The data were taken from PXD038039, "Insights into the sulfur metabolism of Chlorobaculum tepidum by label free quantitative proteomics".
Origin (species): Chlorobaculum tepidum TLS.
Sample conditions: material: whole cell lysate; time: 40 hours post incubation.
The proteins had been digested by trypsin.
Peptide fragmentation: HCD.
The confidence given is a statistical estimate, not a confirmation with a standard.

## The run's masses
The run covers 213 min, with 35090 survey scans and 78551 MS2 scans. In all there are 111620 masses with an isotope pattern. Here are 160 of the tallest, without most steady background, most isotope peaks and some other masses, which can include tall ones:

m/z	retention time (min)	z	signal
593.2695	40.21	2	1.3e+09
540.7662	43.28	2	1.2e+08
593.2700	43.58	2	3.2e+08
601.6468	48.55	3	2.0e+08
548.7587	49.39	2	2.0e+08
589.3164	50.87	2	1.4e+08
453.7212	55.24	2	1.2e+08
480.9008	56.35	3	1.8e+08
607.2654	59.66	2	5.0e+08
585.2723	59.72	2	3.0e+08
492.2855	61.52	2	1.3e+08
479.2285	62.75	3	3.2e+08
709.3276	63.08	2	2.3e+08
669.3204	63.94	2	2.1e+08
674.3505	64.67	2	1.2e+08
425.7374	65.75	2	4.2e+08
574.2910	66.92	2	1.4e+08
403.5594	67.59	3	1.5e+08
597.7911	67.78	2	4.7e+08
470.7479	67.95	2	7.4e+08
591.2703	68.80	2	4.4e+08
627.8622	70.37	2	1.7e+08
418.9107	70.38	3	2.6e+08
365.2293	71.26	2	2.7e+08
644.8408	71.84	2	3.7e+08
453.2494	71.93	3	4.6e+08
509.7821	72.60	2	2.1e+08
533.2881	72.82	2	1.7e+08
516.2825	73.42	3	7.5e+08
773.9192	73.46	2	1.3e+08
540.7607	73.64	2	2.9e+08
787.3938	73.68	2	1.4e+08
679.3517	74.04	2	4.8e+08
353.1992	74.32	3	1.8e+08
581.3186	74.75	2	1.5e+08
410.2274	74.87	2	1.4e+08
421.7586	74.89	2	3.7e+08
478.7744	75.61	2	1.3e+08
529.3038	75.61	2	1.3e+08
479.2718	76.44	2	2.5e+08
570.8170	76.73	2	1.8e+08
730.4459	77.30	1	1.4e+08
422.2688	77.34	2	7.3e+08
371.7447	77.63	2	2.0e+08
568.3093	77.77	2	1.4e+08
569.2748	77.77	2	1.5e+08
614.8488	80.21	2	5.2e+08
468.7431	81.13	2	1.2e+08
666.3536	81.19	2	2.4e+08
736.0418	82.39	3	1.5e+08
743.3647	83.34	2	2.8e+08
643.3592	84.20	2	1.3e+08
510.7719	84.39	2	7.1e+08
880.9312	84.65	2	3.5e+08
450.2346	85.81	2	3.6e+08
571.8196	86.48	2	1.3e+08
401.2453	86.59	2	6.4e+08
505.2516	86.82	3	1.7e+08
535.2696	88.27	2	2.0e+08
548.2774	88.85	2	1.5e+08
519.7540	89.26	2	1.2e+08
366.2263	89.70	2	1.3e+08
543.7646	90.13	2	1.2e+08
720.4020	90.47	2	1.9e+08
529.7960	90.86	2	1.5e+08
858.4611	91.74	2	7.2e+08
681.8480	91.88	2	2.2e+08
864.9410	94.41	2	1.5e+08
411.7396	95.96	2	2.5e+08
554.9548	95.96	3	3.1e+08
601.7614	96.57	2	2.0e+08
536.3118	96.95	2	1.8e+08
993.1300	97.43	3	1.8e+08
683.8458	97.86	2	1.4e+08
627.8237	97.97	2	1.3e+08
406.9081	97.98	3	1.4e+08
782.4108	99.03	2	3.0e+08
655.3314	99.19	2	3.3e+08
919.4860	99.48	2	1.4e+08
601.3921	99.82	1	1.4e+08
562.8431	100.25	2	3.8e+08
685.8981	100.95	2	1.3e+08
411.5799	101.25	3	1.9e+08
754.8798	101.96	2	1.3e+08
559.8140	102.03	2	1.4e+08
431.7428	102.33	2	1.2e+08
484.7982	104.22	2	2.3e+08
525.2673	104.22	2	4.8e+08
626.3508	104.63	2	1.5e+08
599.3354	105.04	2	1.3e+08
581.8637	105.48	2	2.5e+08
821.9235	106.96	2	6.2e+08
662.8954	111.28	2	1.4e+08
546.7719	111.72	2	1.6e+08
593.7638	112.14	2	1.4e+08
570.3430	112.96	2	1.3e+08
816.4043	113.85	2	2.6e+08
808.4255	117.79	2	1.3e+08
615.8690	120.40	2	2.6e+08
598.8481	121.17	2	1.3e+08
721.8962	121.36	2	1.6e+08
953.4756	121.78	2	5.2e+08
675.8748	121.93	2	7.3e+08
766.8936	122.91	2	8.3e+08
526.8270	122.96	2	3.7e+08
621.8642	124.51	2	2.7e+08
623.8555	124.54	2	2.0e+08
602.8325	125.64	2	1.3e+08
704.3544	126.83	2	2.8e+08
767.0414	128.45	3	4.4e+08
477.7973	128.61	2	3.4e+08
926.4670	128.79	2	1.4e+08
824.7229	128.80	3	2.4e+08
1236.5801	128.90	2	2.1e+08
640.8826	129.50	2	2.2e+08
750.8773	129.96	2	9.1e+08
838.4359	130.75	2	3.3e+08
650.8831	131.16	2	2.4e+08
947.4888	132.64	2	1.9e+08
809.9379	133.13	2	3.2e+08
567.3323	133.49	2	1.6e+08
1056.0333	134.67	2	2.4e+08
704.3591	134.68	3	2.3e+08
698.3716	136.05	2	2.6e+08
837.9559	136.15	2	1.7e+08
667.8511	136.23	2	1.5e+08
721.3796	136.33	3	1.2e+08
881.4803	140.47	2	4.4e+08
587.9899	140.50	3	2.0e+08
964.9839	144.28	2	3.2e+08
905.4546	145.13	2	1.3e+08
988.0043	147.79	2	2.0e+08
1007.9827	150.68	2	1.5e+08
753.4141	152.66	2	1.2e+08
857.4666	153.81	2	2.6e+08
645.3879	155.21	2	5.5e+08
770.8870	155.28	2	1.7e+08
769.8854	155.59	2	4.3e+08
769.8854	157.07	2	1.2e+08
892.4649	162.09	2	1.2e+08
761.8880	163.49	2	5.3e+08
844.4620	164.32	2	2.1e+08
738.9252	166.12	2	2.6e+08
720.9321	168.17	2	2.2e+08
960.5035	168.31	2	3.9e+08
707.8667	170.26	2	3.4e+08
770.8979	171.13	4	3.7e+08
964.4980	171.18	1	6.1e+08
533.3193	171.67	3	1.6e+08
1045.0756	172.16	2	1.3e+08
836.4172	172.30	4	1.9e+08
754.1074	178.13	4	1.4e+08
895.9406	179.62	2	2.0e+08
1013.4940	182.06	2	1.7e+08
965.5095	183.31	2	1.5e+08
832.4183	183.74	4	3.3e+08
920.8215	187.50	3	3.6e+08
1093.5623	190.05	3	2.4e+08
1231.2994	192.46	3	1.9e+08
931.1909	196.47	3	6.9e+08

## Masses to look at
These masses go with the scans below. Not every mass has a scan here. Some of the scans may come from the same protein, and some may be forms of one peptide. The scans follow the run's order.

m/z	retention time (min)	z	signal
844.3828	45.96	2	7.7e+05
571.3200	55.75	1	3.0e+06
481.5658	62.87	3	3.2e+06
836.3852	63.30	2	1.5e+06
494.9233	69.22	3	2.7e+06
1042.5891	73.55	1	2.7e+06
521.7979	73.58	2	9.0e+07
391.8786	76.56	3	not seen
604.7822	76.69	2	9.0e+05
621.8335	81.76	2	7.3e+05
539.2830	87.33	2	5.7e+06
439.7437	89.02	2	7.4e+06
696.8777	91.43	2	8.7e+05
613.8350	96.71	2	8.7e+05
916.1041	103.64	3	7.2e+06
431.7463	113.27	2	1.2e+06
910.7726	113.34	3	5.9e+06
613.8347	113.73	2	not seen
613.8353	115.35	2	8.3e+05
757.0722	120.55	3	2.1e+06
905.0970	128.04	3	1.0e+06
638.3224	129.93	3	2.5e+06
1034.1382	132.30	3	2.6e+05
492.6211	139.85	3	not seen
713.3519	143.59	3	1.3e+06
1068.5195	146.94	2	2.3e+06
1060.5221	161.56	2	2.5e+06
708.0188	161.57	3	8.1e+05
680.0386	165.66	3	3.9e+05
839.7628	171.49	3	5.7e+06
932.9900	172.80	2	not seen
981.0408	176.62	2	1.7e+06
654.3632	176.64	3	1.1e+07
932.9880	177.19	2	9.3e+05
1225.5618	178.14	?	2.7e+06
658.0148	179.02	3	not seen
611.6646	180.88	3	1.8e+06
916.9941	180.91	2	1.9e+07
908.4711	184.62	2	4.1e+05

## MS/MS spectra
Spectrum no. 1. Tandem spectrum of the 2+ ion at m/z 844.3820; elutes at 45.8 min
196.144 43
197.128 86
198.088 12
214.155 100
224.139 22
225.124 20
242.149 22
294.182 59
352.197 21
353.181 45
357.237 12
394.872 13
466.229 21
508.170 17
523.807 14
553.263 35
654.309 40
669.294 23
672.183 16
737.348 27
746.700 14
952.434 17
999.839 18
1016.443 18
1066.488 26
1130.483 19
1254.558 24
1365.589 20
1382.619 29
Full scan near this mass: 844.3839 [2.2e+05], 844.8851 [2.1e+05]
Explained peaks: {"214.155": "a2+", "224.139": "b2-H2O+", "225.124": "b2-NH3+", "242.149": "b2+", "294.182": "y2+", "352.197": "b3-H2O+", "353.181": "b3-NH3+", "466.229": "y4+", "553.263": "y5+", "654.309": "y6+", "737.348": "y7-CH4SO+", "952.434": "y9-CH4SO+", "1016.443": "y9+", "1066.488": "y10-CH4SO+", "1130.483": "y10+", "1254.558": "y12-CH4SO+", "1382.619": "y13-CH4SO+"}
What it could be:
- QIQSTNSQM[+15.9949]TSGDFK [firm]
From: AcrB/AcrD/AcrF family protein (CT2047, Q8KAV4)

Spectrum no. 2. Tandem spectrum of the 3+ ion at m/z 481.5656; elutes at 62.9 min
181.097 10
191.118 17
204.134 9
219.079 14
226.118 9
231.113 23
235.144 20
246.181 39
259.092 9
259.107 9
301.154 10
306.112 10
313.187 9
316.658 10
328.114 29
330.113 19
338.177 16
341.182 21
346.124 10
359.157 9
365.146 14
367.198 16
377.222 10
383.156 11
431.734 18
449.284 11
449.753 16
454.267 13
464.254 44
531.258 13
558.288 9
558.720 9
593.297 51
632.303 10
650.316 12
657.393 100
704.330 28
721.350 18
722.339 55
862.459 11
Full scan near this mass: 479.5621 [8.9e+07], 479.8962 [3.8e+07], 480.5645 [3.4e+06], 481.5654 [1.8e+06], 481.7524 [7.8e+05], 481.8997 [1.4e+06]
Explained peaks: {"246.181": "y2+", "316.658": "b6-H2O++", "328.114": "internal EES-H2O", "346.124": "internal EES", "359.157": "internal VGDS", "377.222": "y3+", "464.254": "y4+", "593.297": "y5+", "632.303": "b6-H2O+", "650.316": "b6+", "704.330": "b7-NH3+", "721.350": "b7+", "722.339": "y6+"}
What it could be:
- YKVGDSAEESMVK [firm]
From: AcrB/AcrD/AcrF family protein (CT2047, Q8KAV4)

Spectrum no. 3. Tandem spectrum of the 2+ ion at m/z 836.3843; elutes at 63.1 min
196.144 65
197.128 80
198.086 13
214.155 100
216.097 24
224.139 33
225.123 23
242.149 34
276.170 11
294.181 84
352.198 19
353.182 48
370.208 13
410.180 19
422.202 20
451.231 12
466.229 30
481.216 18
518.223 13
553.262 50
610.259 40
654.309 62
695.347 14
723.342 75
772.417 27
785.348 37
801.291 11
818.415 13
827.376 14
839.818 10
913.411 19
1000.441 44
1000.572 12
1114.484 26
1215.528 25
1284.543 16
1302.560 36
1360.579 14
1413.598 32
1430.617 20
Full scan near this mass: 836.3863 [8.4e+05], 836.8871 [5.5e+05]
Relative to scan 1, this peptide measures about 16.00 Da lighter. Shared peaks include that scan's b2+, y2+, y4+, y5+ and y6+. Moved by the same mass: scan 1's y9+ to 1000.441, y10+ to 1114.484.
Explained peaks: {"198.086": "internal QS-H2O", "214.155": "a2+", "216.097": "internal QS", "224.139": "b2-H2O+", "225.123": "b2-NH3+", "242.149": "b2+", "276.170": "y2-H2O+", "294.181": "y2+", "352.198": "b3-H2O+", "353.182": "b3-NH3+", "370.208": "b3+", "466.229": "y4+", "553.262": "y5+", "654.309": "y6+", "785.348": "y7+", "827.376": "precursor-H2O++", "913.411": "y8+", "1000.441": "y9+", "1114.484": "y10+", "1215.528": "y11+", "1284.543": "y12-H2O+", "1302.560": "y12+", "1360.579": "b13-H2O+", "1413.598": "y13-NH3+", "1430.617": "y13+"}
What it could be:
- QIQSTNSQMTSGDFK [firm]
From: AcrB/AcrD/AcrF family protein (CT2047, Q8KAV4)

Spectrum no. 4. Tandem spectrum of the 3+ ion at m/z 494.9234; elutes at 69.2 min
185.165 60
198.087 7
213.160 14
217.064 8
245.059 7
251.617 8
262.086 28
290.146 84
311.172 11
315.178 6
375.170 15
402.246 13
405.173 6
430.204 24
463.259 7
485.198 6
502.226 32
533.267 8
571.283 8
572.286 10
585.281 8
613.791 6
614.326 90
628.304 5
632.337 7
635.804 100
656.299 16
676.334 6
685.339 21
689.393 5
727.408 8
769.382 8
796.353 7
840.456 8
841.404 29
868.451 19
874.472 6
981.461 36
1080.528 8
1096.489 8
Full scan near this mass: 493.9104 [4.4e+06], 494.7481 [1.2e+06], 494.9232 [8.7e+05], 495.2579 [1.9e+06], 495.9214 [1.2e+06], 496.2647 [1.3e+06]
Explained peaks: {"185.165": "a2+", "213.160": "b2+", "251.617": "y4++", "290.146": "y2+", "315.178": "internal TGR", "405.173": "y3+", "430.204": "internal TGRD", "485.198": "y4-NH3+", "502.226": "y4+", "585.281": "y10++", "635.804": "y11++", "676.334": "y12-H2O++", "685.339": "y12++", "840.456": "a8+", "841.404": "y7+", "868.451": "b8+"}
What it could be:
- LVTGRDPELPDDR [firm]
From: Nudix/MutT family protein (CT1802, Q8KBI5)

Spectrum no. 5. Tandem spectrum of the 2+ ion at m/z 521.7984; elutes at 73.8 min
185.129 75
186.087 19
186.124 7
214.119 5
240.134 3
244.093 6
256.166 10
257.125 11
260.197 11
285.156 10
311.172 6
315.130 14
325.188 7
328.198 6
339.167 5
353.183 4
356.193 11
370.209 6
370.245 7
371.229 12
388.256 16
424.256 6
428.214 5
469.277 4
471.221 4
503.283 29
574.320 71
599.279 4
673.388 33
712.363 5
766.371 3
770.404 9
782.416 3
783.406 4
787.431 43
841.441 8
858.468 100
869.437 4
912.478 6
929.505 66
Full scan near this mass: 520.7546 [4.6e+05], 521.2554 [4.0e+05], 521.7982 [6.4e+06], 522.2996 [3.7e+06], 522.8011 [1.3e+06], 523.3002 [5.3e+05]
Explained peaks: {"185.129": "b2+", "186.087": "internal AN", "186.124": "internal NV-CO", "214.119": "internal NV", "244.093": "internal DQ", "256.166": "b3+", "257.125": "internal AAN", "260.197": "y2+", "285.156": "internal ANV", "315.130": "internal ADQ", "353.183": "b4-NH3+", "356.193": "internal AANV", "370.209": "b4+", "370.245": "y3-H2O+", "371.229": "y3-NH3+", "388.256": "y3+", "428.214": "internal ADQL", "469.277": "b5+", "503.283": "y4+", "574.320": "y5+", "673.388": "y6+", "766.371": "b8-NH3+", "770.404": "y7-NH3+", "783.406": "b8+", "787.431": "y7+", "841.441": "y8-NH3+", "858.468": "y8+", "912.478": "y9-NH3+", "929.505": "y9+"}
What it could be:
- IAANVADQLK [firm]
From: AcrB/AcrD/AcrF family protein (CT2047, Q8KAV4)

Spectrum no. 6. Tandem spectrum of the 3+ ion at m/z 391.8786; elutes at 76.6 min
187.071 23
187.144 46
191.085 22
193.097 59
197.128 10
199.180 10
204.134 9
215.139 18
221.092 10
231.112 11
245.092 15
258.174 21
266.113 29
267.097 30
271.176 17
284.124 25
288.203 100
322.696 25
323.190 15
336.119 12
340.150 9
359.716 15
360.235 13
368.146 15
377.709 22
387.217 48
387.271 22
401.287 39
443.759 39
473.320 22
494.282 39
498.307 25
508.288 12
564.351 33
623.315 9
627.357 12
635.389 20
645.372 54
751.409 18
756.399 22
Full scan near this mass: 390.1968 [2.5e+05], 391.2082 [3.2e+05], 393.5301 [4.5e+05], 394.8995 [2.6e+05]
Explained peaks: {"187.071": "b2+", "258.174": "y4++", "322.696": "y5++", "387.217": "y6++", "443.759": "y7++", "494.282": "y8++", "627.357": "y5-NH3+", "756.399": "y6-NH3+"}
What it could be:
- GETLEEALRR [firm]
From: Nudix/MutT family protein (CT1802, Q8KBI5)

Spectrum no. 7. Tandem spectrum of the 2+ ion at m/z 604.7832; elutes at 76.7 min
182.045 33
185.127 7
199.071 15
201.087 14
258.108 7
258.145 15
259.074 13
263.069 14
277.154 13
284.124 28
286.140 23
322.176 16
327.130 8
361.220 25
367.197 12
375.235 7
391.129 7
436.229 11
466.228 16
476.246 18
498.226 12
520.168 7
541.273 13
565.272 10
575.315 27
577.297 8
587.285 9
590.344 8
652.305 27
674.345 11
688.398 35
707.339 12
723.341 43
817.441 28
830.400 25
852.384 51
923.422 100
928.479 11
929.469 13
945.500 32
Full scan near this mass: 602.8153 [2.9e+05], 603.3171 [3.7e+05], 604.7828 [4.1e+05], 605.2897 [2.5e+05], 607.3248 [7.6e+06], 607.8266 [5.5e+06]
Explained peaks: {"258.145": "a3+", "286.140": "b3+", "436.229": "y3+", "565.272": "y4+", "652.305": "y5+", "723.341": "y6+", "852.384": "y7+", "923.422": "y8+"}
What it could be:
- DGIAEASENFR [firm]
From: ABC transporter, ATP-binding protein CydD (cydD, Q8KBG6)
Likely also present: DM[+15.9949]QELVDSVR, charge 2, m/z 604.29; its peaks: b2+ 263.069, y3+ 361.220, b3+ 391.129, y4+ 476.246, b4+ 520.168, y5+ 575.315, y6+ 688.398, y7+ 817.441, y8+ 945.500

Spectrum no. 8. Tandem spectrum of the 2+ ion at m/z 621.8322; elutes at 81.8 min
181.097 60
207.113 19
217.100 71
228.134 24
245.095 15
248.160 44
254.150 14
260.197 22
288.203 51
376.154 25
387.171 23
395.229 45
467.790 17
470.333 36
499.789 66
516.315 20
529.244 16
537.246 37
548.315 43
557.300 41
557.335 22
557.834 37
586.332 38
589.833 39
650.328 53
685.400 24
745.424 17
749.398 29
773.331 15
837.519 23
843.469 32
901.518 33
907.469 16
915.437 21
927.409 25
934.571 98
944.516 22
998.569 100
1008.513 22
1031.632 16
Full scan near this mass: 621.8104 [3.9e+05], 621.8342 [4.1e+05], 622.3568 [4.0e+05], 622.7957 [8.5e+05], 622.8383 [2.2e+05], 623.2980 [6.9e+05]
Explained peaks: {"181.097": "b2-CH4SO+", "217.100": "a2+", "245.095": "b2+", "254.150": "internal PGV", "260.197": "y2+", "467.790": "y9-CH4SO++", "470.333": "y4+", "499.789": "y9++", "516.315": "y10-CH4SO++", "529.244": "internal PGVQM[+15.9949]", "548.315": "y10++", "589.833": "precursor-CH4SO++", "745.424": "y6+", "773.331": "b7+", "837.519": "y8-CH4SO+", "901.518": "y8+", "934.571": "y9-CH4SO+", "998.569": "y9+"}
What it could be:
- M[+15.9949]PPGVQM[+15.9949]PLIK [firm]
From: AcrB/AcrD/AcrF family protein (CT2047, Q8KAV4)

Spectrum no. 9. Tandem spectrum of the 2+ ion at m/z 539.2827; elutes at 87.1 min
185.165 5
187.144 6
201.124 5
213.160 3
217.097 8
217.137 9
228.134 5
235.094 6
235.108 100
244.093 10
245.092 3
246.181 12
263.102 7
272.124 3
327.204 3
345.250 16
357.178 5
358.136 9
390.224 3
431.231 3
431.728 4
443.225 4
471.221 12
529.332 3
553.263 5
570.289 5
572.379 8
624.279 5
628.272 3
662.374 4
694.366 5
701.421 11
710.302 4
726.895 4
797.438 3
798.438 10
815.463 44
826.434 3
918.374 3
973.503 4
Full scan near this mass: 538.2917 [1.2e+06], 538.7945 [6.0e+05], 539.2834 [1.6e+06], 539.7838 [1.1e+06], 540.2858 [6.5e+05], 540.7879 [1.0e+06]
Explained peaks: {"185.165": "internal IV-CO", "213.160": "internal IV", "228.134": "internal NI", "235.108": "a2+", "244.093": "internal NE", "245.092": "b2-H2O+", "246.181": "y2+", "263.102": "b2+", "327.204": "internal NIV", "345.250": "y3+", "357.178": "internal ENI", "358.136": "internal NEN", "471.221": "internal NENI", "572.379": "y5+", "701.421": "y6+", "798.438": "y7-NH3+", "815.463": "y7+"}
What it could be:
- DFNENIVVK [firm]
From: AcrB/AcrD/AcrF family protein (CT2047, Q8KAV4)

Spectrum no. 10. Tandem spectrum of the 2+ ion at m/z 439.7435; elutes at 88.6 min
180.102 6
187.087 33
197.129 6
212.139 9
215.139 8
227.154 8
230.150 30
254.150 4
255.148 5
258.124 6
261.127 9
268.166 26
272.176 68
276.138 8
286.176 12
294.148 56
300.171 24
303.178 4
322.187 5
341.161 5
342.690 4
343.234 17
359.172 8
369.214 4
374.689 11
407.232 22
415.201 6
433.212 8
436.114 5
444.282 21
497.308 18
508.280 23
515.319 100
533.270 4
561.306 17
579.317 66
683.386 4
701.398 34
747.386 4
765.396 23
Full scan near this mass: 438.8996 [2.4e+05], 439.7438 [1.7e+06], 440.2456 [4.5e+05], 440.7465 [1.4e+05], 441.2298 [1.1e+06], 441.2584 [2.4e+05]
Explained peaks: {"197.129": "internal TL-H2O", "215.139": "internal TL", "230.150": "y2-CH4SO+", "258.124": "internal WA", "261.127": "internal LM[+15.9949]", "268.166": "internal ATL-H2O", "272.176": "a2+", "276.138": "y2-H2O+", "286.176": "internal ATL", "294.148": "y2+", "300.171": "b2+", "341.161": "internal WAT-H2O", "343.234": "y3-CH4SO+", "359.172": "internal WAT", "374.689": "y6-NH3++", "407.232": "y3+", "433.212": "internal ATLM[+15.9949]", "444.282": "y4-CH4SO+", "508.280": "y4+", "515.319": "y5-CH4SO+", "561.306": "y5-H2O+", "579.317": "y5+", "701.398": "y6-CH4SO+", "747.386": "y6-H2O+", "765.396": "y6+"}
What it could be:
- LWATLM[+15.9949]K [firm]
From: AcrB/AcrD/AcrF family protein (CT2047, Q8KAV4)

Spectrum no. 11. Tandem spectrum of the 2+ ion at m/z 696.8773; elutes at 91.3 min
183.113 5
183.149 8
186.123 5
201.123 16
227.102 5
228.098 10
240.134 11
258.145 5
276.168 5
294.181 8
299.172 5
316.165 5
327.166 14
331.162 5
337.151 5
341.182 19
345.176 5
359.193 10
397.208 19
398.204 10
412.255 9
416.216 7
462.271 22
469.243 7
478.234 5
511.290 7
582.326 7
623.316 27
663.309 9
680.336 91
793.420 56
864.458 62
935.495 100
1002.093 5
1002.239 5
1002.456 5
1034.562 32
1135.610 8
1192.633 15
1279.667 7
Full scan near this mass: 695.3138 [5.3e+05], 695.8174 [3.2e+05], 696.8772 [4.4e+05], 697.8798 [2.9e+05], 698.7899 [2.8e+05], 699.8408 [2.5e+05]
Explained peaks: {"183.113": "b2-H2O+", "201.123": "b2+", "240.134": "b3-H2O+", "258.145": "b3+", "276.168": "y2+", "341.182": "b4-H2O+", "345.176": "internal SGTV", "359.193": "b4+", "511.290": "b6-H2O+", "582.326": "b7-H2O+", "623.316": "y5+", "663.309": "y6-NH3+", "680.336": "y6+", "793.420": "y7+", "864.458": "y8+", "935.495": "y9+", "1034.562": "y10+", "1135.610": "y11+", "1192.633": "y12+", "1279.667": "y13+"}
What it could be:
- LSGTVAALGPSYTR [firm]
From: ABC transporter, ATP-binding protein CydD (cydD, Q8KBG6)

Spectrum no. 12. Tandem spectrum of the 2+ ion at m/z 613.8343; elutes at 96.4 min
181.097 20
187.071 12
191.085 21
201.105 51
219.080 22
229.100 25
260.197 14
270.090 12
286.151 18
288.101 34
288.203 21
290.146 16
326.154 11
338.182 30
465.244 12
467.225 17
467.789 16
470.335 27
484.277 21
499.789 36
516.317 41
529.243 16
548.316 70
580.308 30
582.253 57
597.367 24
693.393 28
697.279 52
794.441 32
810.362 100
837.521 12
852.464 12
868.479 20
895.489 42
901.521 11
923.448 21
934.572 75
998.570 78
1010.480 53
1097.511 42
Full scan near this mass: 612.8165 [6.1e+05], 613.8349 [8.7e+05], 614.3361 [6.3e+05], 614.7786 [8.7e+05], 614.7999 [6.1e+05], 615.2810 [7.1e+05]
Relative to scan 8, this peptide measures about 16.00 Da lighter. Recurring here: that scan's y2+, y4+, y8+, y9+, y9++ and y10++. Shifted by that mass: that scan's b2+ to 229.100.
Explained peaks: {"201.105": "a2+", "229.100": "b2+", "260.197": "y2+", "326.154": "b3+", "467.789": "y9-CH4SO++", "470.335": "y4+", "499.789": "y9++", "516.317": "y10-CH4SO++", "529.243": "internal PGVQM[+15.9949]", "548.316": "y10++", "837.521": "y8-CH4SO+", "901.521": "y8+", "934.572": "y9-CH4SO+", "998.570": "y9+"}
What it could be:
- MPPGVQM[+15.9949]PLIK [firm]
From: AcrB/AcrD/AcrF family protein (CT2047, Q8KAV4)
Likely also present: MSSILDYEDR, charge 2, m/z 614.78; its peaks: b2+ 219.080, y2+ 290.146, y4+ 582.253, y5+ 697.279, y6+ 810.362, y7+ 923.448, y8+ 1010.480, y9+ 1097.511

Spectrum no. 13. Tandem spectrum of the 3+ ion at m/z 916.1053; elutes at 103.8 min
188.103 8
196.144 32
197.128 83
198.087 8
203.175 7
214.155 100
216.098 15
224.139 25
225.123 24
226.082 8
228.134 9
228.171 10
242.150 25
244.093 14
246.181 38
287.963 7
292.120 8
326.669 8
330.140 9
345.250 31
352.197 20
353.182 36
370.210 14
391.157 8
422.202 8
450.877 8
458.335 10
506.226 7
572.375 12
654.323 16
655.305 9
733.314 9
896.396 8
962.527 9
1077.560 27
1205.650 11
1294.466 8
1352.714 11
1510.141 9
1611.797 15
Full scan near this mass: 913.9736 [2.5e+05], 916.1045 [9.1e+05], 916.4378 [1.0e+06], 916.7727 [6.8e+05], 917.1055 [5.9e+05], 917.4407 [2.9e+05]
Compared with scan 1, the neutral mass is about 1058.54 Da heavier. Shared peaks include that scan's b2+. Moved by the same mass: scan 1's y2+ to 1352.714 (y11+ here), y5+ to 1611.797 (y14+ here).
Explained peaks: {"188.103": "internal QS-CO", "198.087": "internal QS-H2O", "214.155": "a2+", "216.098": "internal QS", "224.139": "b2-H2O+", "225.123": "b2-NH3+", "226.082": "internal NE-H2O", "228.134": "internal NI", "228.171": "y2-H2O+", "242.150": "b2+", "244.093": "internal NE", "246.181": "y2+", "330.140": "internal NSQ", "345.250": "y3+", "352.197": "b3-H2O+", "353.182": "b3-NH3+", "370.210": "b3+", "458.335": "y4+", "506.226": "internal DFKD", "572.375": "y5+", "654.323": "b6-H2O+", "655.305": "b6-NH3+", "962.527": "y8+", "1077.560": "y9+", "1205.650": "y10+", "1352.714": "y11+", "1611.797": "y14+"}
What it could be:
- QIQSTNSQM[+15.9949]TSGDFKDFNENIVVK [good]
From: AcrB/AcrD/AcrF family protein (CT2047, Q8KAV4)

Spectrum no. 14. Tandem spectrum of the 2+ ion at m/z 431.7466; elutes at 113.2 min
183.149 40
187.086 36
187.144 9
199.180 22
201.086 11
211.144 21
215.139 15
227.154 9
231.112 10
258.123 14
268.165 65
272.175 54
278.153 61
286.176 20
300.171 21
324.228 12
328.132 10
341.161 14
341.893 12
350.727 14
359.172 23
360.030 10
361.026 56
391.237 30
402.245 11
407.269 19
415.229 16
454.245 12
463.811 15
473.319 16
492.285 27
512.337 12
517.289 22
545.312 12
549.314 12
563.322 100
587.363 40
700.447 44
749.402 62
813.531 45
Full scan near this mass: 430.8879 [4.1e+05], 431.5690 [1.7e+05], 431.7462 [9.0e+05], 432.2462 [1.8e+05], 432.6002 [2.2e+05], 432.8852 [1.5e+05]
Against scan 10, the neutral mass is about 15.99 Da lighter. Recurring here: that scan's b2+. Shifted by that mass: that scan's y2+ to 278.153, y3+ to 391.237, y4+ to 492.285, y5+ to 563.322, y6+ to 749.402.
Explained peaks: {"268.165": "internal ATL-H2O", "272.175": "a2+", "278.153": "y2+", "286.176": "internal ATL", "300.171": "b2+", "341.161": "internal WAT-H2O", "359.172": "internal WAT", "391.237": "y3+", "454.245": "b4-H2O+", "492.285": "y4+", "545.312": "y5-H2O+", "563.322": "y5+", "749.402": "y6+"}
What it could be:
- LWATLMK [firm]
From: AcrB/AcrD/AcrF family protein (CT2047, Q8KAV4)
Likely also present: EAAPLLLNGLKR, charge 3, m/z 432.27; its peaks: b2+ 201.086, y4+ 473.319, y5+ 587.363, y6+ 700.447, y7+ 813.531

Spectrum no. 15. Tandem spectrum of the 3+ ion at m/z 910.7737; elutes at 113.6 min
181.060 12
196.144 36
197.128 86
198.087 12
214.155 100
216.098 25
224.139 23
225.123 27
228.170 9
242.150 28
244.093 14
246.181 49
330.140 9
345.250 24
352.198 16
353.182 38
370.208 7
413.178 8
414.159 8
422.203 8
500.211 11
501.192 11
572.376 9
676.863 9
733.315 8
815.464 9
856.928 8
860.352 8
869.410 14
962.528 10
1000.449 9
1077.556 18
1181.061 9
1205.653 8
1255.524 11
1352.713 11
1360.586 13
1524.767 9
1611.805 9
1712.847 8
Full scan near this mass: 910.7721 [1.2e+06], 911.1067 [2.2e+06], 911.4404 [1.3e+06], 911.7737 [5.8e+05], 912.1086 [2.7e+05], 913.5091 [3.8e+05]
Relative to scan 13, the neutral mass is about 15.99 Da lighter. Recurring here: scan 13's y2+, y3+, y5+, y8+, y9+, y10+, y11+ and y14+.
Explained peaks: {"198.087": "internal QS-H2O", "214.155": "a2+", "216.098": "internal QS", "224.139": "b2-H2O+", "225.123": "b2-NH3+", "228.170": "y2-H2O+", "242.150": "b2+", "244.093": "internal NE", "246.181": "y2+", "330.140": "internal NSQ", "345.250": "y3+", "352.198": "b3-H2O+", "353.182": "b3-NH3+", "370.208": "b3+", "572.376": "y5+", "676.863": "y11++", "815.464": "y7+", "856.928": "y15++", "869.410": "b8-H2O+", "962.528": "y8+", "1000.449": "b9-H2O+", "1077.556": "y9+", "1181.061": "y21++", "1205.653": "y10+", "1352.713": "y11+", "1360.586": "b13-H2O+", "1524.767": "y13+", "1611.805": "y14+", "1712.847": "y15+"}
What it could be:
- QIQSTNSQMTSGDFKDFNENIVVK [firm]
From: AcrB/AcrD/AcrF family protein (CT2047, Q8KAV4)

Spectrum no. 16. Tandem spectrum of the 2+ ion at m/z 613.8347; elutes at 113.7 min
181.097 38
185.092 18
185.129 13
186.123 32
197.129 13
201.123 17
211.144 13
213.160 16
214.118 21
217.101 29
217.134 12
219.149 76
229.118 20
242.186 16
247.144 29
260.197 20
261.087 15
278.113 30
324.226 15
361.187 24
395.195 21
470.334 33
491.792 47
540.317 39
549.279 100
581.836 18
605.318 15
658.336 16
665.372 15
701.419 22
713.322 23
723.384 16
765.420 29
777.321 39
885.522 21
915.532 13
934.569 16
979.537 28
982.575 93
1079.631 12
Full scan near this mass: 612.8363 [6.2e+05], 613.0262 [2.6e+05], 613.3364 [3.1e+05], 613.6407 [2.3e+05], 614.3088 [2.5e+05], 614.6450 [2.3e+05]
Relative to scan 8, the neutral mass is about 15.99 Da lighter. Shared peaks include scan 8's y2+ and y4+. Moved by the same mass, divided by the ion's charge: that scan's y8+ to 885.522, y9+ to 982.575, y9++ to 491.792, y10++ to 540.317.
Explained peaks: {"181.097": "b2-CH4SO+", "217.101": "a2+", "242.186": "y2-H2O+", "260.197": "y2+", "324.226": "internal PLI", "470.334": "y4+", "491.792": "y9++", "540.317": "y10++", "581.836": "precursor-CH4SO++", "605.318": "precursor-NH3++", "885.522": "y8+", "982.575": "y9+", "1079.631": "y10+"}
What it could be:
- M[+15.9949]PPGVQMPLIK [firm]
From: AcrB/AcrD/AcrF family protein (CT2047, Q8KAV4)

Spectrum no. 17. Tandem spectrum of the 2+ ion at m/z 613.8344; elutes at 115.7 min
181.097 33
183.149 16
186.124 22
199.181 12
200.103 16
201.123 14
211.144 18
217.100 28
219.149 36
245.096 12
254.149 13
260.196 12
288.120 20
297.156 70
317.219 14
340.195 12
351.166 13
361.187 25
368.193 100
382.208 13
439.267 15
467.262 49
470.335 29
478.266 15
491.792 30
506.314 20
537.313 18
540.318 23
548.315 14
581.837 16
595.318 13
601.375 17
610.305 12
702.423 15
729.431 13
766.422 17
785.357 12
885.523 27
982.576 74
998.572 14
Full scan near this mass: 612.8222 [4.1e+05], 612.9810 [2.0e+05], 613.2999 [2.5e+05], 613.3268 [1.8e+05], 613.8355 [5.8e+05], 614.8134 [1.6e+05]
Same precursor as scan 16, but 2 min later. Recurring here: that scan's y2+, y4+, y8+, y9+, y9++ and y10++.
Explained peaks: {"181.097": "b2-CH4SO+", "217.100": "a2+", "245.096": "b2+", "254.149": "internal PGV", "260.196": "y2+", "382.208": "internal PGVQ", "470.335": "y4+", "491.792": "y9++", "540.318": "y10++", "581.837": "precursor-CH4SO++", "601.375": "y5+", "610.305": "internal PPGVQM", "729.431": "y6+", "885.523": "y8+", "982.576": "y9+"}
What it could be:
- M[+15.9949]PPGVQMPLIK [firm]
From: AcrB/AcrD/AcrF family protein (CT2047, Q8KAV4)

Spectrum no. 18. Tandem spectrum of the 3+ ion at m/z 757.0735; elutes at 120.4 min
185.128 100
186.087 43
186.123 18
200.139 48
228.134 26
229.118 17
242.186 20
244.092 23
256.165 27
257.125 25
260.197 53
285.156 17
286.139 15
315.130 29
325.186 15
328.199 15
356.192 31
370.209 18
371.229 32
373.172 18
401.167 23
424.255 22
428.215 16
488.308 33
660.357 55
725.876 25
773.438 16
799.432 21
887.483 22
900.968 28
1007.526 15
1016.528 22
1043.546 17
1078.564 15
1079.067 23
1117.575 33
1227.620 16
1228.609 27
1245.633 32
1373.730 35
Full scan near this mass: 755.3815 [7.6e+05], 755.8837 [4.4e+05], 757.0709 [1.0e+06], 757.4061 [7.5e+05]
Relative to scan 5, this peptide measures about 1226.62 Da heavier. Shared peaks include scan 5's b2+, b3+, b4+ and y2+.
Explained peaks: {"185.128": "b2+", "186.087": "internal AN", "200.139": "internal NI-CO", "228.134": "internal NI", "229.118": "internal VE", "242.186": "y2-H2O+", "244.092": "internal DQ", "256.165": "b3+", "257.125": "internal AAN", "260.197": "y2+", "285.156": "internal ANV", "286.139": "internal VAD", "315.130": "internal ADQ", "356.192": "internal AANV", "370.209": "b4+", "371.229": "y3-H2O+", "401.167": "internal GDVE", "428.215": "internal ADQL", "488.308": "y4+", "660.357": "y6+", "773.438": "y7+", "799.432": "y14-NH3++", "887.483": "y8+", "900.968": "y16++", "1007.526": "y18++", "1016.528": "y9+", "1078.564": "y20++", "1079.067": "y20++ M+1", "1117.575": "y10+", "1227.620": "y11-H2O+", "1228.609": "y11-NH3+", "1245.633": "y11+", "1373.730": "y12+"}
What it could be:
- IAANVADQLKQTENIGDVEIK [firm]
From: AcrB/AcrD/AcrF family protein (CT2047, Q8KAV4)

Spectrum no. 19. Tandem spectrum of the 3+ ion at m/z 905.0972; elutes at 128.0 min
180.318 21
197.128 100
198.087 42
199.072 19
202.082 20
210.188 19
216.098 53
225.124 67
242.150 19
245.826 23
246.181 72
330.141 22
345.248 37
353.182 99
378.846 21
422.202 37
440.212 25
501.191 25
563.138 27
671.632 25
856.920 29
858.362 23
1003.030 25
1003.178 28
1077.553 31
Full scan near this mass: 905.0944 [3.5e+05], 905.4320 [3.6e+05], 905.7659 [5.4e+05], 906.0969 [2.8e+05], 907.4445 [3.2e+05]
Compared with scan 15, the neutral mass is about 17.03 Da lighter. The peaks in common include scan 15's y2+, y3+, y9+ and y15++. Moved by the same mass: that scan's b2+ to 225.124, b3+ to 353.182.
Explained peaks: {"197.128": "a2+", "198.087": "internal QS-H2O", "202.082": "internal NS", "216.098": "internal QS", "225.124": "b2+", "242.150": "internal IQ", "246.181": "y2+", "330.141": "internal NSQ", "345.248": "y3+", "353.182": "b3+", "422.202": "b4-H2O+", "440.212": "b4+", "856.920": "y15++", "1077.553": "y9+"}
What it could be:
- [-17.0265]-QIQSTNSQMTSGDFKDFNENIVVK [good]
From: AcrB/AcrD/AcrF family protein (CT2047, Q8KAV4)

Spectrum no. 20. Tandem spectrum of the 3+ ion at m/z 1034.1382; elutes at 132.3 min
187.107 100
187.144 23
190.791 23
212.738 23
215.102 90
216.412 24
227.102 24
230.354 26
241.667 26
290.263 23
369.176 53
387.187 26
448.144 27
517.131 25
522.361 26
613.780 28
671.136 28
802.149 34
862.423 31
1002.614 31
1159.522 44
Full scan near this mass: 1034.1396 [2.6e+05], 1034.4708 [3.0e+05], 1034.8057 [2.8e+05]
Explained peaks: {"187.107": "a2+", "215.102": "b2+", "227.102": "internal PE", "369.176": "b4-H2O+", "387.187": "b4+", "862.423": "y9+"}
What it could be:
- DVATITDGPEEVNNYTEFGWGAASGEKDK [tentative]
From: AcrB/AcrD/AcrF family protein (CT2047, Q8KAV4), if the peptide is right

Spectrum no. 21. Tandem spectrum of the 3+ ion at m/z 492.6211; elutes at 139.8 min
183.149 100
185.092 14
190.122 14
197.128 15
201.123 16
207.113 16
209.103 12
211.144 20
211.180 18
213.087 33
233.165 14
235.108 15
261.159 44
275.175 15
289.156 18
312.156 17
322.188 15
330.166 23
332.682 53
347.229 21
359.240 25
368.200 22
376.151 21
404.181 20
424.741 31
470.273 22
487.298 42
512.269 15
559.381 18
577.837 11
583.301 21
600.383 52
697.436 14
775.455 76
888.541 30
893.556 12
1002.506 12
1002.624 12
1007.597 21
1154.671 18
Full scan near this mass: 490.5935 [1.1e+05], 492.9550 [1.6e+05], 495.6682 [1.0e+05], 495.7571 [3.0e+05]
Explained peaks: {"322.188": "b3+", "359.240": "y3+", "470.273": "y4-NH3+", "487.298": "y4+", "577.837": "y10++", "583.301": "b5+", "600.383": "y5+", "697.436": "y6+", "893.556": "y8+", "1007.597": "y9+", "1154.671": "y10+"}
What it could be:
- LAHFNIT[-18.0106]PLQIAR [good]
From: AcrB/AcrD/AcrF family protein (CT2047, Q8KAV4)

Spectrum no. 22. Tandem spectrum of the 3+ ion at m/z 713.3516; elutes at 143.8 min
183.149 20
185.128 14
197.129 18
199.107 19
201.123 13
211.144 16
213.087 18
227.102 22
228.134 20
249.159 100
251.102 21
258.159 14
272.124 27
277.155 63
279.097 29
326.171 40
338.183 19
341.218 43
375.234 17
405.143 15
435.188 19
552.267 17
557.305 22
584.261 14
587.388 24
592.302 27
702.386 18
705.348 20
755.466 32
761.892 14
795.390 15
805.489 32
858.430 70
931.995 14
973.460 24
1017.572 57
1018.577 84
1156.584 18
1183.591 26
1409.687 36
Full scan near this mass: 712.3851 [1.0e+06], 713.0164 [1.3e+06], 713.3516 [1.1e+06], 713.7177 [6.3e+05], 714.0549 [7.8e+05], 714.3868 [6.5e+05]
Explained peaks: {"272.124": "b3+", "375.234": "y3+", "435.188": "b4+", "587.388": "y5+", "805.489": "y7+", "1017.572": "y9+", "1018.577": "y9+ M+1"}
What it could be:
- GVDYVYSTSM[+15.9949]PDFALVTVR via the M+2 peak [good]
From: AcrB/AcrD/AcrF family protein (CT2047, Q8KAV4)

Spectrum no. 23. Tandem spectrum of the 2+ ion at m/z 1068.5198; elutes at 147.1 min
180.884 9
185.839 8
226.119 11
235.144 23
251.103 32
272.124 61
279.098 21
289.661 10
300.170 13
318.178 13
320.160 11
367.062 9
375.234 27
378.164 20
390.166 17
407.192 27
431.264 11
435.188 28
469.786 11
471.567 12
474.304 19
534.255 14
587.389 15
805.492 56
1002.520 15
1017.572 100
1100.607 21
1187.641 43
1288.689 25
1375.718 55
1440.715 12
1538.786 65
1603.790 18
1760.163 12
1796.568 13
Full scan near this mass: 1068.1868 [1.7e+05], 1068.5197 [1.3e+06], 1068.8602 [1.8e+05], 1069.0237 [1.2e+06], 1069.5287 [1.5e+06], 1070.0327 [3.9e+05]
Explained peaks: {"272.124": "b3+", "375.234": "y3+", "378.164": "internal VDY", "407.192": "a4+", "431.264": "internal FALV", "435.188": "b4+", "474.304": "y4+", "534.255": "b5+", "587.389": "y5+", "805.492": "y7+", "1017.572": "y9+", "1100.607": "y10-CH4SO+", "1187.641": "y11-CH4SO+", "1288.689": "y12-CH4SO+", "1375.718": "y13-CH4SO+", "1538.786": "y14-CH4SO+"}
What it could be:
- GVDYVYSTSM[+15.9949]PDFALVTVR [good]
From: AcrB/AcrD/AcrF family protein (CT2047, Q8KAV4)

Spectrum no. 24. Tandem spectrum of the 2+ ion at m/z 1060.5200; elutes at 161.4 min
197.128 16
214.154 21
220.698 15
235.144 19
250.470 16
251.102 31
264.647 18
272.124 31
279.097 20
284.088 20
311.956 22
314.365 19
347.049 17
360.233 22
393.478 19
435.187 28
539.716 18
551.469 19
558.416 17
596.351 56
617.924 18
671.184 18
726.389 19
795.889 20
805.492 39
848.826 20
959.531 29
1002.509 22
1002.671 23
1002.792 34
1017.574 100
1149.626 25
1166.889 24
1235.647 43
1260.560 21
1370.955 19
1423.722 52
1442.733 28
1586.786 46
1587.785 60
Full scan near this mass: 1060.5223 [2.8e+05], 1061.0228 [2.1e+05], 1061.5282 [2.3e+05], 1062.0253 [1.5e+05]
Relative to scan 23, the neutral mass is about 16.00 Da lighter. Shared peaks include scan 23's b3+, b4+, y7+ and y9+.
Explained peaks: {"272.124": "b3+", "435.187": "b4+", "805.492": "y7+", "1017.574": "y9+", "1235.647": "y11+", "1423.722": "y13+", "1586.786": "y14+", "1587.785": "y14+ M+1"}
What it could be:
- GVDYVYSTSMPDFALVTVR [good]
From: AcrB/AcrD/AcrF family protein (CT2047, Q8KAV4)

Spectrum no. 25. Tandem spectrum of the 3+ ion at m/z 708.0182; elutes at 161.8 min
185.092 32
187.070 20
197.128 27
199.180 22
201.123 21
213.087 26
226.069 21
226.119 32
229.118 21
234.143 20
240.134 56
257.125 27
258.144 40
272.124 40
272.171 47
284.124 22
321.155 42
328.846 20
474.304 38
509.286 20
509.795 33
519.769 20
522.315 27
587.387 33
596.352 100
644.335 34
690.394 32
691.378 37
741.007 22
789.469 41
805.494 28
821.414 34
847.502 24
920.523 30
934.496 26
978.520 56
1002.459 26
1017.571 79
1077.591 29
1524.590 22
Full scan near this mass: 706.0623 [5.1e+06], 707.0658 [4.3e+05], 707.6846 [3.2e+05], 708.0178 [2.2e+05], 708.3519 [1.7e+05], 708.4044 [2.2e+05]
Explained peaks: {"272.124": "b3+", "474.304": "y4+", "509.286": "y9++", "587.387": "y5+", "805.494": "y7+", "920.523": "y8+", "1017.571": "y9+"}
What it could be:
- GVDYVYSTSMPDFALVTVR via the M+2 peak [good]
From: AcrB/AcrD/AcrF family protein (CT2047, Q8KAV4)

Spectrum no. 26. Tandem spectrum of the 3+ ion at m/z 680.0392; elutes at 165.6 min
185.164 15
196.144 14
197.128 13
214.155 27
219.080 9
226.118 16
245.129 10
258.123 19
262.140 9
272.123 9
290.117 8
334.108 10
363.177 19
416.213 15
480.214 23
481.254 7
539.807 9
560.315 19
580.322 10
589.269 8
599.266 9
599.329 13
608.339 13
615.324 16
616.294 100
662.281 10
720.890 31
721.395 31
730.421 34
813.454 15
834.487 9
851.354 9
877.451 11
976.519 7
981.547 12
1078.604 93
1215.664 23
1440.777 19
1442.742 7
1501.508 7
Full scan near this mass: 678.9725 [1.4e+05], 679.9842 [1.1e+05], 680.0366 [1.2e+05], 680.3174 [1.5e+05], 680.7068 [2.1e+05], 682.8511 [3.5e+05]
Explained peaks: {"197.128": "internal VP", "214.155": "a2+", "226.118": "internal PQ", "245.129": "internal PF", "258.123": "internal AW", "363.177": "internal PQH", "481.254": "b4-H2O+", "539.807": "y9++", "580.322": "b5-H2O+", "599.329": "y10-H2O++", "608.339": "y10++", "720.890": "y12++", "721.395": "y6+", "834.487": "y7+", "981.547": "y8+", "1078.604": "y9+", "1215.664": "y10+", "1440.777": "y12+"}
What it could be:
- QIAWVPQHPFLFNATIR [good]
From: ABC transporter, ATP-binding protein CydD (cydD, Q8KBG6)
Likely also present: AM[+15.9949]AFLADDFYM[+15.9949]GLSQAVR, charge 3, m/z 679.99; its peaks: b2+ 219.080, b3+ 290.117, y5+ 560.315, y7+ 730.421, y8+ 877.451

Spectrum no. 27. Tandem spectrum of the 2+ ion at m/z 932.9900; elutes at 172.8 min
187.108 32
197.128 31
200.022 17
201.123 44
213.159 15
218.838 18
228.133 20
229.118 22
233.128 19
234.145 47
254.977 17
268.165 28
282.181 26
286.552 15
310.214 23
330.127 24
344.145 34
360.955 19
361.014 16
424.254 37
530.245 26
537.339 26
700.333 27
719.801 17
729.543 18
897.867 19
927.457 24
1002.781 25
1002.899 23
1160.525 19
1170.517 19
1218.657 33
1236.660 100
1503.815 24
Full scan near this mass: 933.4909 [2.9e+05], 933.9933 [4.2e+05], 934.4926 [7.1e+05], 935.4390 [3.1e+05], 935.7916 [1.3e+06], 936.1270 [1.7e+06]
Explained peaks: {"187.108": "b2+", "234.145": "y2+", "282.181": "b3-H2O+", "310.214": "internal PVL", "330.127": "internal DDV", "344.145": "internal IDD", "424.254": "internal PVLN", "530.245": "b5+", "537.339": "internal PVLNL", "700.333": "y5+", "927.457": "y7+", "1218.657": "y10-H2O+", "1236.660": "y10+"}
What it could be:
- VSIDDVPVLNLTFW[+31.9898]SK [tentative]
From: AcrB/AcrD/AcrF family protein (CT2047, Q8KAV4), if the peptide is right

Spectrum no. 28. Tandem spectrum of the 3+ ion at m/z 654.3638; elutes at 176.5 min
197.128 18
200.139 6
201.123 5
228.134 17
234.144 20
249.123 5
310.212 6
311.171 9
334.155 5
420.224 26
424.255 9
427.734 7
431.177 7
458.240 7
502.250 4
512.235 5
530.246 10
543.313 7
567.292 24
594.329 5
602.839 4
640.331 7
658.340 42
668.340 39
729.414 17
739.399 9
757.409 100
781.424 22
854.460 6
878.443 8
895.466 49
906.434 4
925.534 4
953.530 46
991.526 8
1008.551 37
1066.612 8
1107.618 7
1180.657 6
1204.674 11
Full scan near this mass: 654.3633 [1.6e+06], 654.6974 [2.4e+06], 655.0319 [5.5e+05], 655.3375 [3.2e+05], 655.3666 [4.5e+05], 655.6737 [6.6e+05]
Explained peaks: {"197.128": "internal VP", "200.139": "internal LN-CO", "201.123": "internal SI", "228.134": "internal LN", "234.144": "y2+", "249.123": "internal TF", "310.212": "internal PVL", "334.155": "internal FW", "420.224": "y3+", "424.255": "internal PVLN", "427.734": "b8++", "431.177": "internal SIDD", "543.313": "b5+", "567.292": "y4+", "594.329": "y10-NH3++", "602.839": "y10++", "640.331": "b6-H2O+", "658.340": "b6+", "668.340": "y5+", "729.414": "a7+", "739.399": "b7-H2O+", "757.409": "b7+", "781.424": "y6+", "854.460": "b8+", "878.443": "y7-NH3+", "895.466": "y7+", "925.534": "a9+", "953.530": "b9+", "991.526": "y8-NH3+", "1008.551": "y8+", "1066.612": "b10+", "1107.618": "y9+", "1180.657": "b11+", "1204.674": "y10+"}
What it could be:
- KVSIDDVPVLNLTFWSK [firm]
From: AcrB/AcrD/AcrF family protein (CT2047, Q8KAV4)

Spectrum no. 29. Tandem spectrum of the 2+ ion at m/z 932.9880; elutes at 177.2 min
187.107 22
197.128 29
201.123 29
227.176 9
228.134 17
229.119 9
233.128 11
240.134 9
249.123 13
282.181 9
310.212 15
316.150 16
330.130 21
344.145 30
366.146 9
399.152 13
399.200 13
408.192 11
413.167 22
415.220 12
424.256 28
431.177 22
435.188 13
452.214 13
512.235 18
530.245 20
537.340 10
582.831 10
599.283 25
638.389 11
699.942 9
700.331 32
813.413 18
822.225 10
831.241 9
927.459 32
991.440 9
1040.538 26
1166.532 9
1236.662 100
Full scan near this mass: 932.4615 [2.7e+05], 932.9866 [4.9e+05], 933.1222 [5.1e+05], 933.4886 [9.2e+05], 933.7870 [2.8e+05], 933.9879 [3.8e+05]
Explained peaks: {"187.107": "b2+", "197.128": "internal VP", "201.123": "internal SI", "228.134": "internal LN", "229.119": "internal ID", "249.123": "internal TF", "282.181": "b3-H2O+", "310.212": "internal PVL", "316.150": "internal SID", "330.130": "internal DDV", "344.145": "internal IDD", "366.146": "internal FW[+31.9898]", "415.220": "b4+", "424.256": "internal PVLN", "431.177": "internal SIDD", "435.188": "y3-NH3+", "452.214": "y3+", "512.235": "b5-H2O+", "530.245": "b5+", "537.340": "internal PVLNL", "599.283": "y4+", "638.389": "internal PVLNLT", "700.331": "y5+", "813.413": "y6+", "927.459": "y7+", "1040.538": "y8+", "1236.662": "y10+"}
What it could be:
- VSIDDVPVLNLTFW[+31.9898]SK [good]
From: AcrB/AcrD/AcrF family protein (CT2047, Q8KAV4)

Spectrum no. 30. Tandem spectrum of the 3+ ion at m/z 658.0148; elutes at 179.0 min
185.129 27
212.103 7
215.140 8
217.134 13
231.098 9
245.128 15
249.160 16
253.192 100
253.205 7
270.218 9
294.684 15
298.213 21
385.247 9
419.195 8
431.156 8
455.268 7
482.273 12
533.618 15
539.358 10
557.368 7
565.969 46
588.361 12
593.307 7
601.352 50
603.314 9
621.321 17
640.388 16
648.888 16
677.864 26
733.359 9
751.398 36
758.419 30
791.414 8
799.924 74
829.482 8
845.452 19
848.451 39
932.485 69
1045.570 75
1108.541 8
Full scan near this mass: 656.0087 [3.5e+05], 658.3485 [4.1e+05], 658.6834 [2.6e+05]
Explained peaks: {"249.160": "a2+", "294.684": "y5++", "455.268": "internal PPFL", "482.273": "y8++", "533.618": "y13+++", "565.969": "y14+++", "588.361": "y5+", "621.321": "y10++", "677.864": "y11++", "733.359": "internal PPFLYD", "751.398": "y12++", "791.414": "y13-NH3++", "799.924": "y13++", "848.451": "y14++"}
What it could be:
- LYPPFLYDFIDSGLRR [good]
From: Nudix/MutT family protein (CT1802, Q8KBI5)

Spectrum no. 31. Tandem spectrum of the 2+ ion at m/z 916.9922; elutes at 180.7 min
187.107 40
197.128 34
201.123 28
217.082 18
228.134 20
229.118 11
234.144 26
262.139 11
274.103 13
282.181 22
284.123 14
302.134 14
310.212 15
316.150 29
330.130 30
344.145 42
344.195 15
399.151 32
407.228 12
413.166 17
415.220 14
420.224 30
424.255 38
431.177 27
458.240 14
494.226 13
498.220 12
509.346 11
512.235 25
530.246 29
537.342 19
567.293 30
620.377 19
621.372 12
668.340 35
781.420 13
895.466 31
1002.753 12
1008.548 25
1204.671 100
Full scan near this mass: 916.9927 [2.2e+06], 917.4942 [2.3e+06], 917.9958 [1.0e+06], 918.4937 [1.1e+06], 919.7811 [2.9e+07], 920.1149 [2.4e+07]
Against scan 29, the neutral mass is about 31.99 Da lighter. The peaks in common include scan 29's b2+, b4+ and b5+. Shifted by that mass: that scan's y3+ to 420.224, y4+ to 567.293, y5+ to 668.340, y6+ to 781.420, y7+ to 895.466.
Explained peaks: {"187.107": "b2+", "197.128": "internal VP", "201.123": "internal SI", "228.134": "internal LN", "229.118": "internal ID", "234.144": "y2+", "282.181": "b3-H2O+", "310.212": "internal PVL", "316.150": "internal SID", "330.130": "internal DDV", "344.145": "internal IDD", "415.220": "b4+", "420.224": "y3+", "424.255": "internal PVLN", "431.177": "internal SIDD", "512.235": "b5-H2O+", "530.246": "b5+", "537.342": "internal PVLNL", "567.293": "y4+", "668.340": "y5+", "781.420": "y6+", "895.466": "y7+", "1008.548": "y8+", "1204.671": "y10+"}
What it could be:
- VSIDDVPVLNLTFWSK [firm]
From: AcrB/AcrD/AcrF family protein (CT2047, Q8KAV4)

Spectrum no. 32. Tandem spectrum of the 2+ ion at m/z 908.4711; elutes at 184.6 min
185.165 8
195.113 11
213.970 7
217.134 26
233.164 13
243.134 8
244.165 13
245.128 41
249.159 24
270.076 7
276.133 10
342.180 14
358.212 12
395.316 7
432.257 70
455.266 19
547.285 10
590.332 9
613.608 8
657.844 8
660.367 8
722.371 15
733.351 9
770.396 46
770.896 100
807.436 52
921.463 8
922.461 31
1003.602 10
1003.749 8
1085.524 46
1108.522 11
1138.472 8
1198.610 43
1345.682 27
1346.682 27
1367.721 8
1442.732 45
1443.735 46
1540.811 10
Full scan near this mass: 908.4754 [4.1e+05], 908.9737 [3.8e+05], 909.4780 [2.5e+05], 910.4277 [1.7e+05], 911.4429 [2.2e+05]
Explained peaks: {"195.113": "internal PP", "217.134": "internal PF-CO", "245.128": "internal PF", "249.159": "a2+", "342.180": "internal PPF", "358.212": "internal PFL", "432.257": "y4+", "455.266": "internal PPFL", "547.285": "y5+", "660.367": "y6+", "733.351": "internal PPFLYD", "770.396": "y13++", "807.436": "y7+", "922.461": "y8+", "1085.524": "y9+", "1198.610": "y10+", "1345.682": "y11+", "1346.682": "y11+ M+1", "1442.732": "y12+", "1443.735": "y12+ M+1"}
What it could be:
- LYPPFLYDFIDSGLR [firm]
From: Nudix/MutT family protein (CT1802, Q8KBI5)

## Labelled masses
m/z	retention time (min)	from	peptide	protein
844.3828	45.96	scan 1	QIQSTNSQM[+15.9949]TSGDFK	AcrB/AcrD/AcrF family protein (Q8KAV4)
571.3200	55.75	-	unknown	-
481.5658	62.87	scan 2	YKVGDSAEESMVK	AcrB/AcrD/AcrF family protein (Q8KAV4)
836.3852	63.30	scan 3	QIQSTNSQMTSGDFK	AcrB/AcrD/AcrF family protein (Q8KAV4)
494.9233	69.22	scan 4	LVTGRDPELPDDR	Nudix/MutT family protein (Q8KBI5)
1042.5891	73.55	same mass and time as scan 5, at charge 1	IAANVADQLK	AcrB/AcrD/AcrF family protein (Q8KAV4)
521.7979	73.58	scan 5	IAANVADQLK	AcrB/AcrD/AcrF family protein (Q8KAV4)
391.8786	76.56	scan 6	GETLEEALRR	Nudix/MutT family protein (Q8KBI5)
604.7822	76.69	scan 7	DGIAEASENFR	cydD
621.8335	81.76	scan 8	M[+15.9949]PPGVQM[+15.9949]PLIK	AcrB/AcrD/AcrF family protein (Q8KAV4)
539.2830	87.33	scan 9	DFNENIVVK	AcrB/AcrD/AcrF family protein (Q8KAV4)
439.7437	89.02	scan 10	LWATLM[+15.9949]K	AcrB/AcrD/AcrF family protein (Q8KAV4)
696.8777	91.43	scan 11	LSGTVAALGPSYTR	cydD
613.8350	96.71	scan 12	MPPGVQM[+15.9949]PLIK	AcrB/AcrD/AcrF family protein (Q8KAV4)
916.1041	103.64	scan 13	QIQSTNSQM[+15.9949]TSGDFKDFNENIVVK	AcrB/AcrD/AcrF family protein (Q8KAV4)
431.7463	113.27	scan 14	LWATLMK	AcrB/AcrD/AcrF family protein (Q8KAV4)
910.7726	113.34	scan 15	QIQSTNSQMTSGDFKDFNENIVVK	AcrB/AcrD/AcrF family protein (Q8KAV4)
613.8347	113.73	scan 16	M[+15.9949]PPGVQMPLIK	AcrB/AcrD/AcrF family protein (Q8KAV4)
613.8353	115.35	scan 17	M[+15.9949]PPGVQMPLIK	AcrB/AcrD/AcrF family protein (Q8KAV4)
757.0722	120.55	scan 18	IAANVADQLKQTENIGDVEIK	AcrB/AcrD/AcrF family protein (Q8KAV4)
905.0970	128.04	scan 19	[-17.0265]-QIQSTNSQMTSGDFKDFNENIVVK	AcrB/AcrD/AcrF family protein (Q8KAV4)
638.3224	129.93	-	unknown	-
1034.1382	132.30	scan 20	DVATITDGPEEVNNYTEFGWGAASGEKDK (uncertain)	AcrB/AcrD/AcrF family protein (Q8KAV4), if the peptide is right
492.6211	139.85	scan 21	LAHFNIT[-18.0106]PLQIAR	AcrB/AcrD/AcrF family protein (Q8KAV4)
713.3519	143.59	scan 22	GVDYVYSTSM[+15.9949]PDFALVTVR via the M+2 peak	AcrB/AcrD/AcrF family protein (Q8KAV4)
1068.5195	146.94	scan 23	GVDYVYSTSM[+15.9949]PDFALVTVR	AcrB/AcrD/AcrF family protein (Q8KAV4)
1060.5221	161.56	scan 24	GVDYVYSTSMPDFALVTVR	AcrB/AcrD/AcrF family protein (Q8KAV4)
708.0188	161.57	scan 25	GVDYVYSTSMPDFALVTVR via the M+2 peak	AcrB/AcrD/AcrF family protein (Q8KAV4)
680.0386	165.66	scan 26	QIAWVPQHPFLFNATIR	cydD
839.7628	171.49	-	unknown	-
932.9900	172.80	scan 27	VSIDDVPVLNLTFW[+31.9898]SK (only a guess)	AcrB/AcrD/AcrF family protein (Q8KAV4), if the peptide is right
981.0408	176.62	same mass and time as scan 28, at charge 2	KVSIDDVPVLNLTFWSK	AcrB/AcrD/AcrF family protein (Q8KAV4)
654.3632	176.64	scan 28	KVSIDDVPVLNLTFWSK	AcrB/AcrD/AcrF family protein (Q8KAV4)
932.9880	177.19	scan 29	VSIDDVPVLNLTFW[+31.9898]SK	AcrB/AcrD/AcrF family protein (Q8KAV4)
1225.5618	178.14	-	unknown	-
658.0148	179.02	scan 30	LYPPFLYDFIDSGLRR	Nudix/MutT family protein (Q8KBI5)
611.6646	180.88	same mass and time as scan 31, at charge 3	VSIDDVPVLNLTFWSK	AcrB/AcrD/AcrF family protein (Q8KAV4)
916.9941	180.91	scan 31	VSIDDVPVLNLTFWSK	AcrB/AcrD/AcrF family protein (Q8KAV4)
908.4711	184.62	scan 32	LYPPFLYDFIDSGLR	Nudix/MutT family protein (Q8KBI5)

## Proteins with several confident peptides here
- Scans 1, 2, 3, 5, 8, 9, 10, 12, 13, 14, 15, 16, 17, 18, 19, 21, 22, 23, 24, 25, 28, 29 and 31: 12 peptides of AcrB/AcrD/AcrF family protein (CT2047, Q8KAV4). These scans cover residues 81-119, 124-151, 161-181 and 197-233 of its 1077 residues. Scans 20 and 27 may belong here too.
- Scans 4, 6, 30 and 32: 4 peptides of Nudix/MutT family protein (CT1802, Q8KBI5). These scans cover residues 16-25, 76-88 and 107-122 of its 136 residues.
- Scans 7, 11 and 26: 3 peptides of ABC transporter, ATP-binding protein CydD (cydD, Q8KBG6). These scans cover residues 96-109, 220-230 and 414-430 of its 580 residues.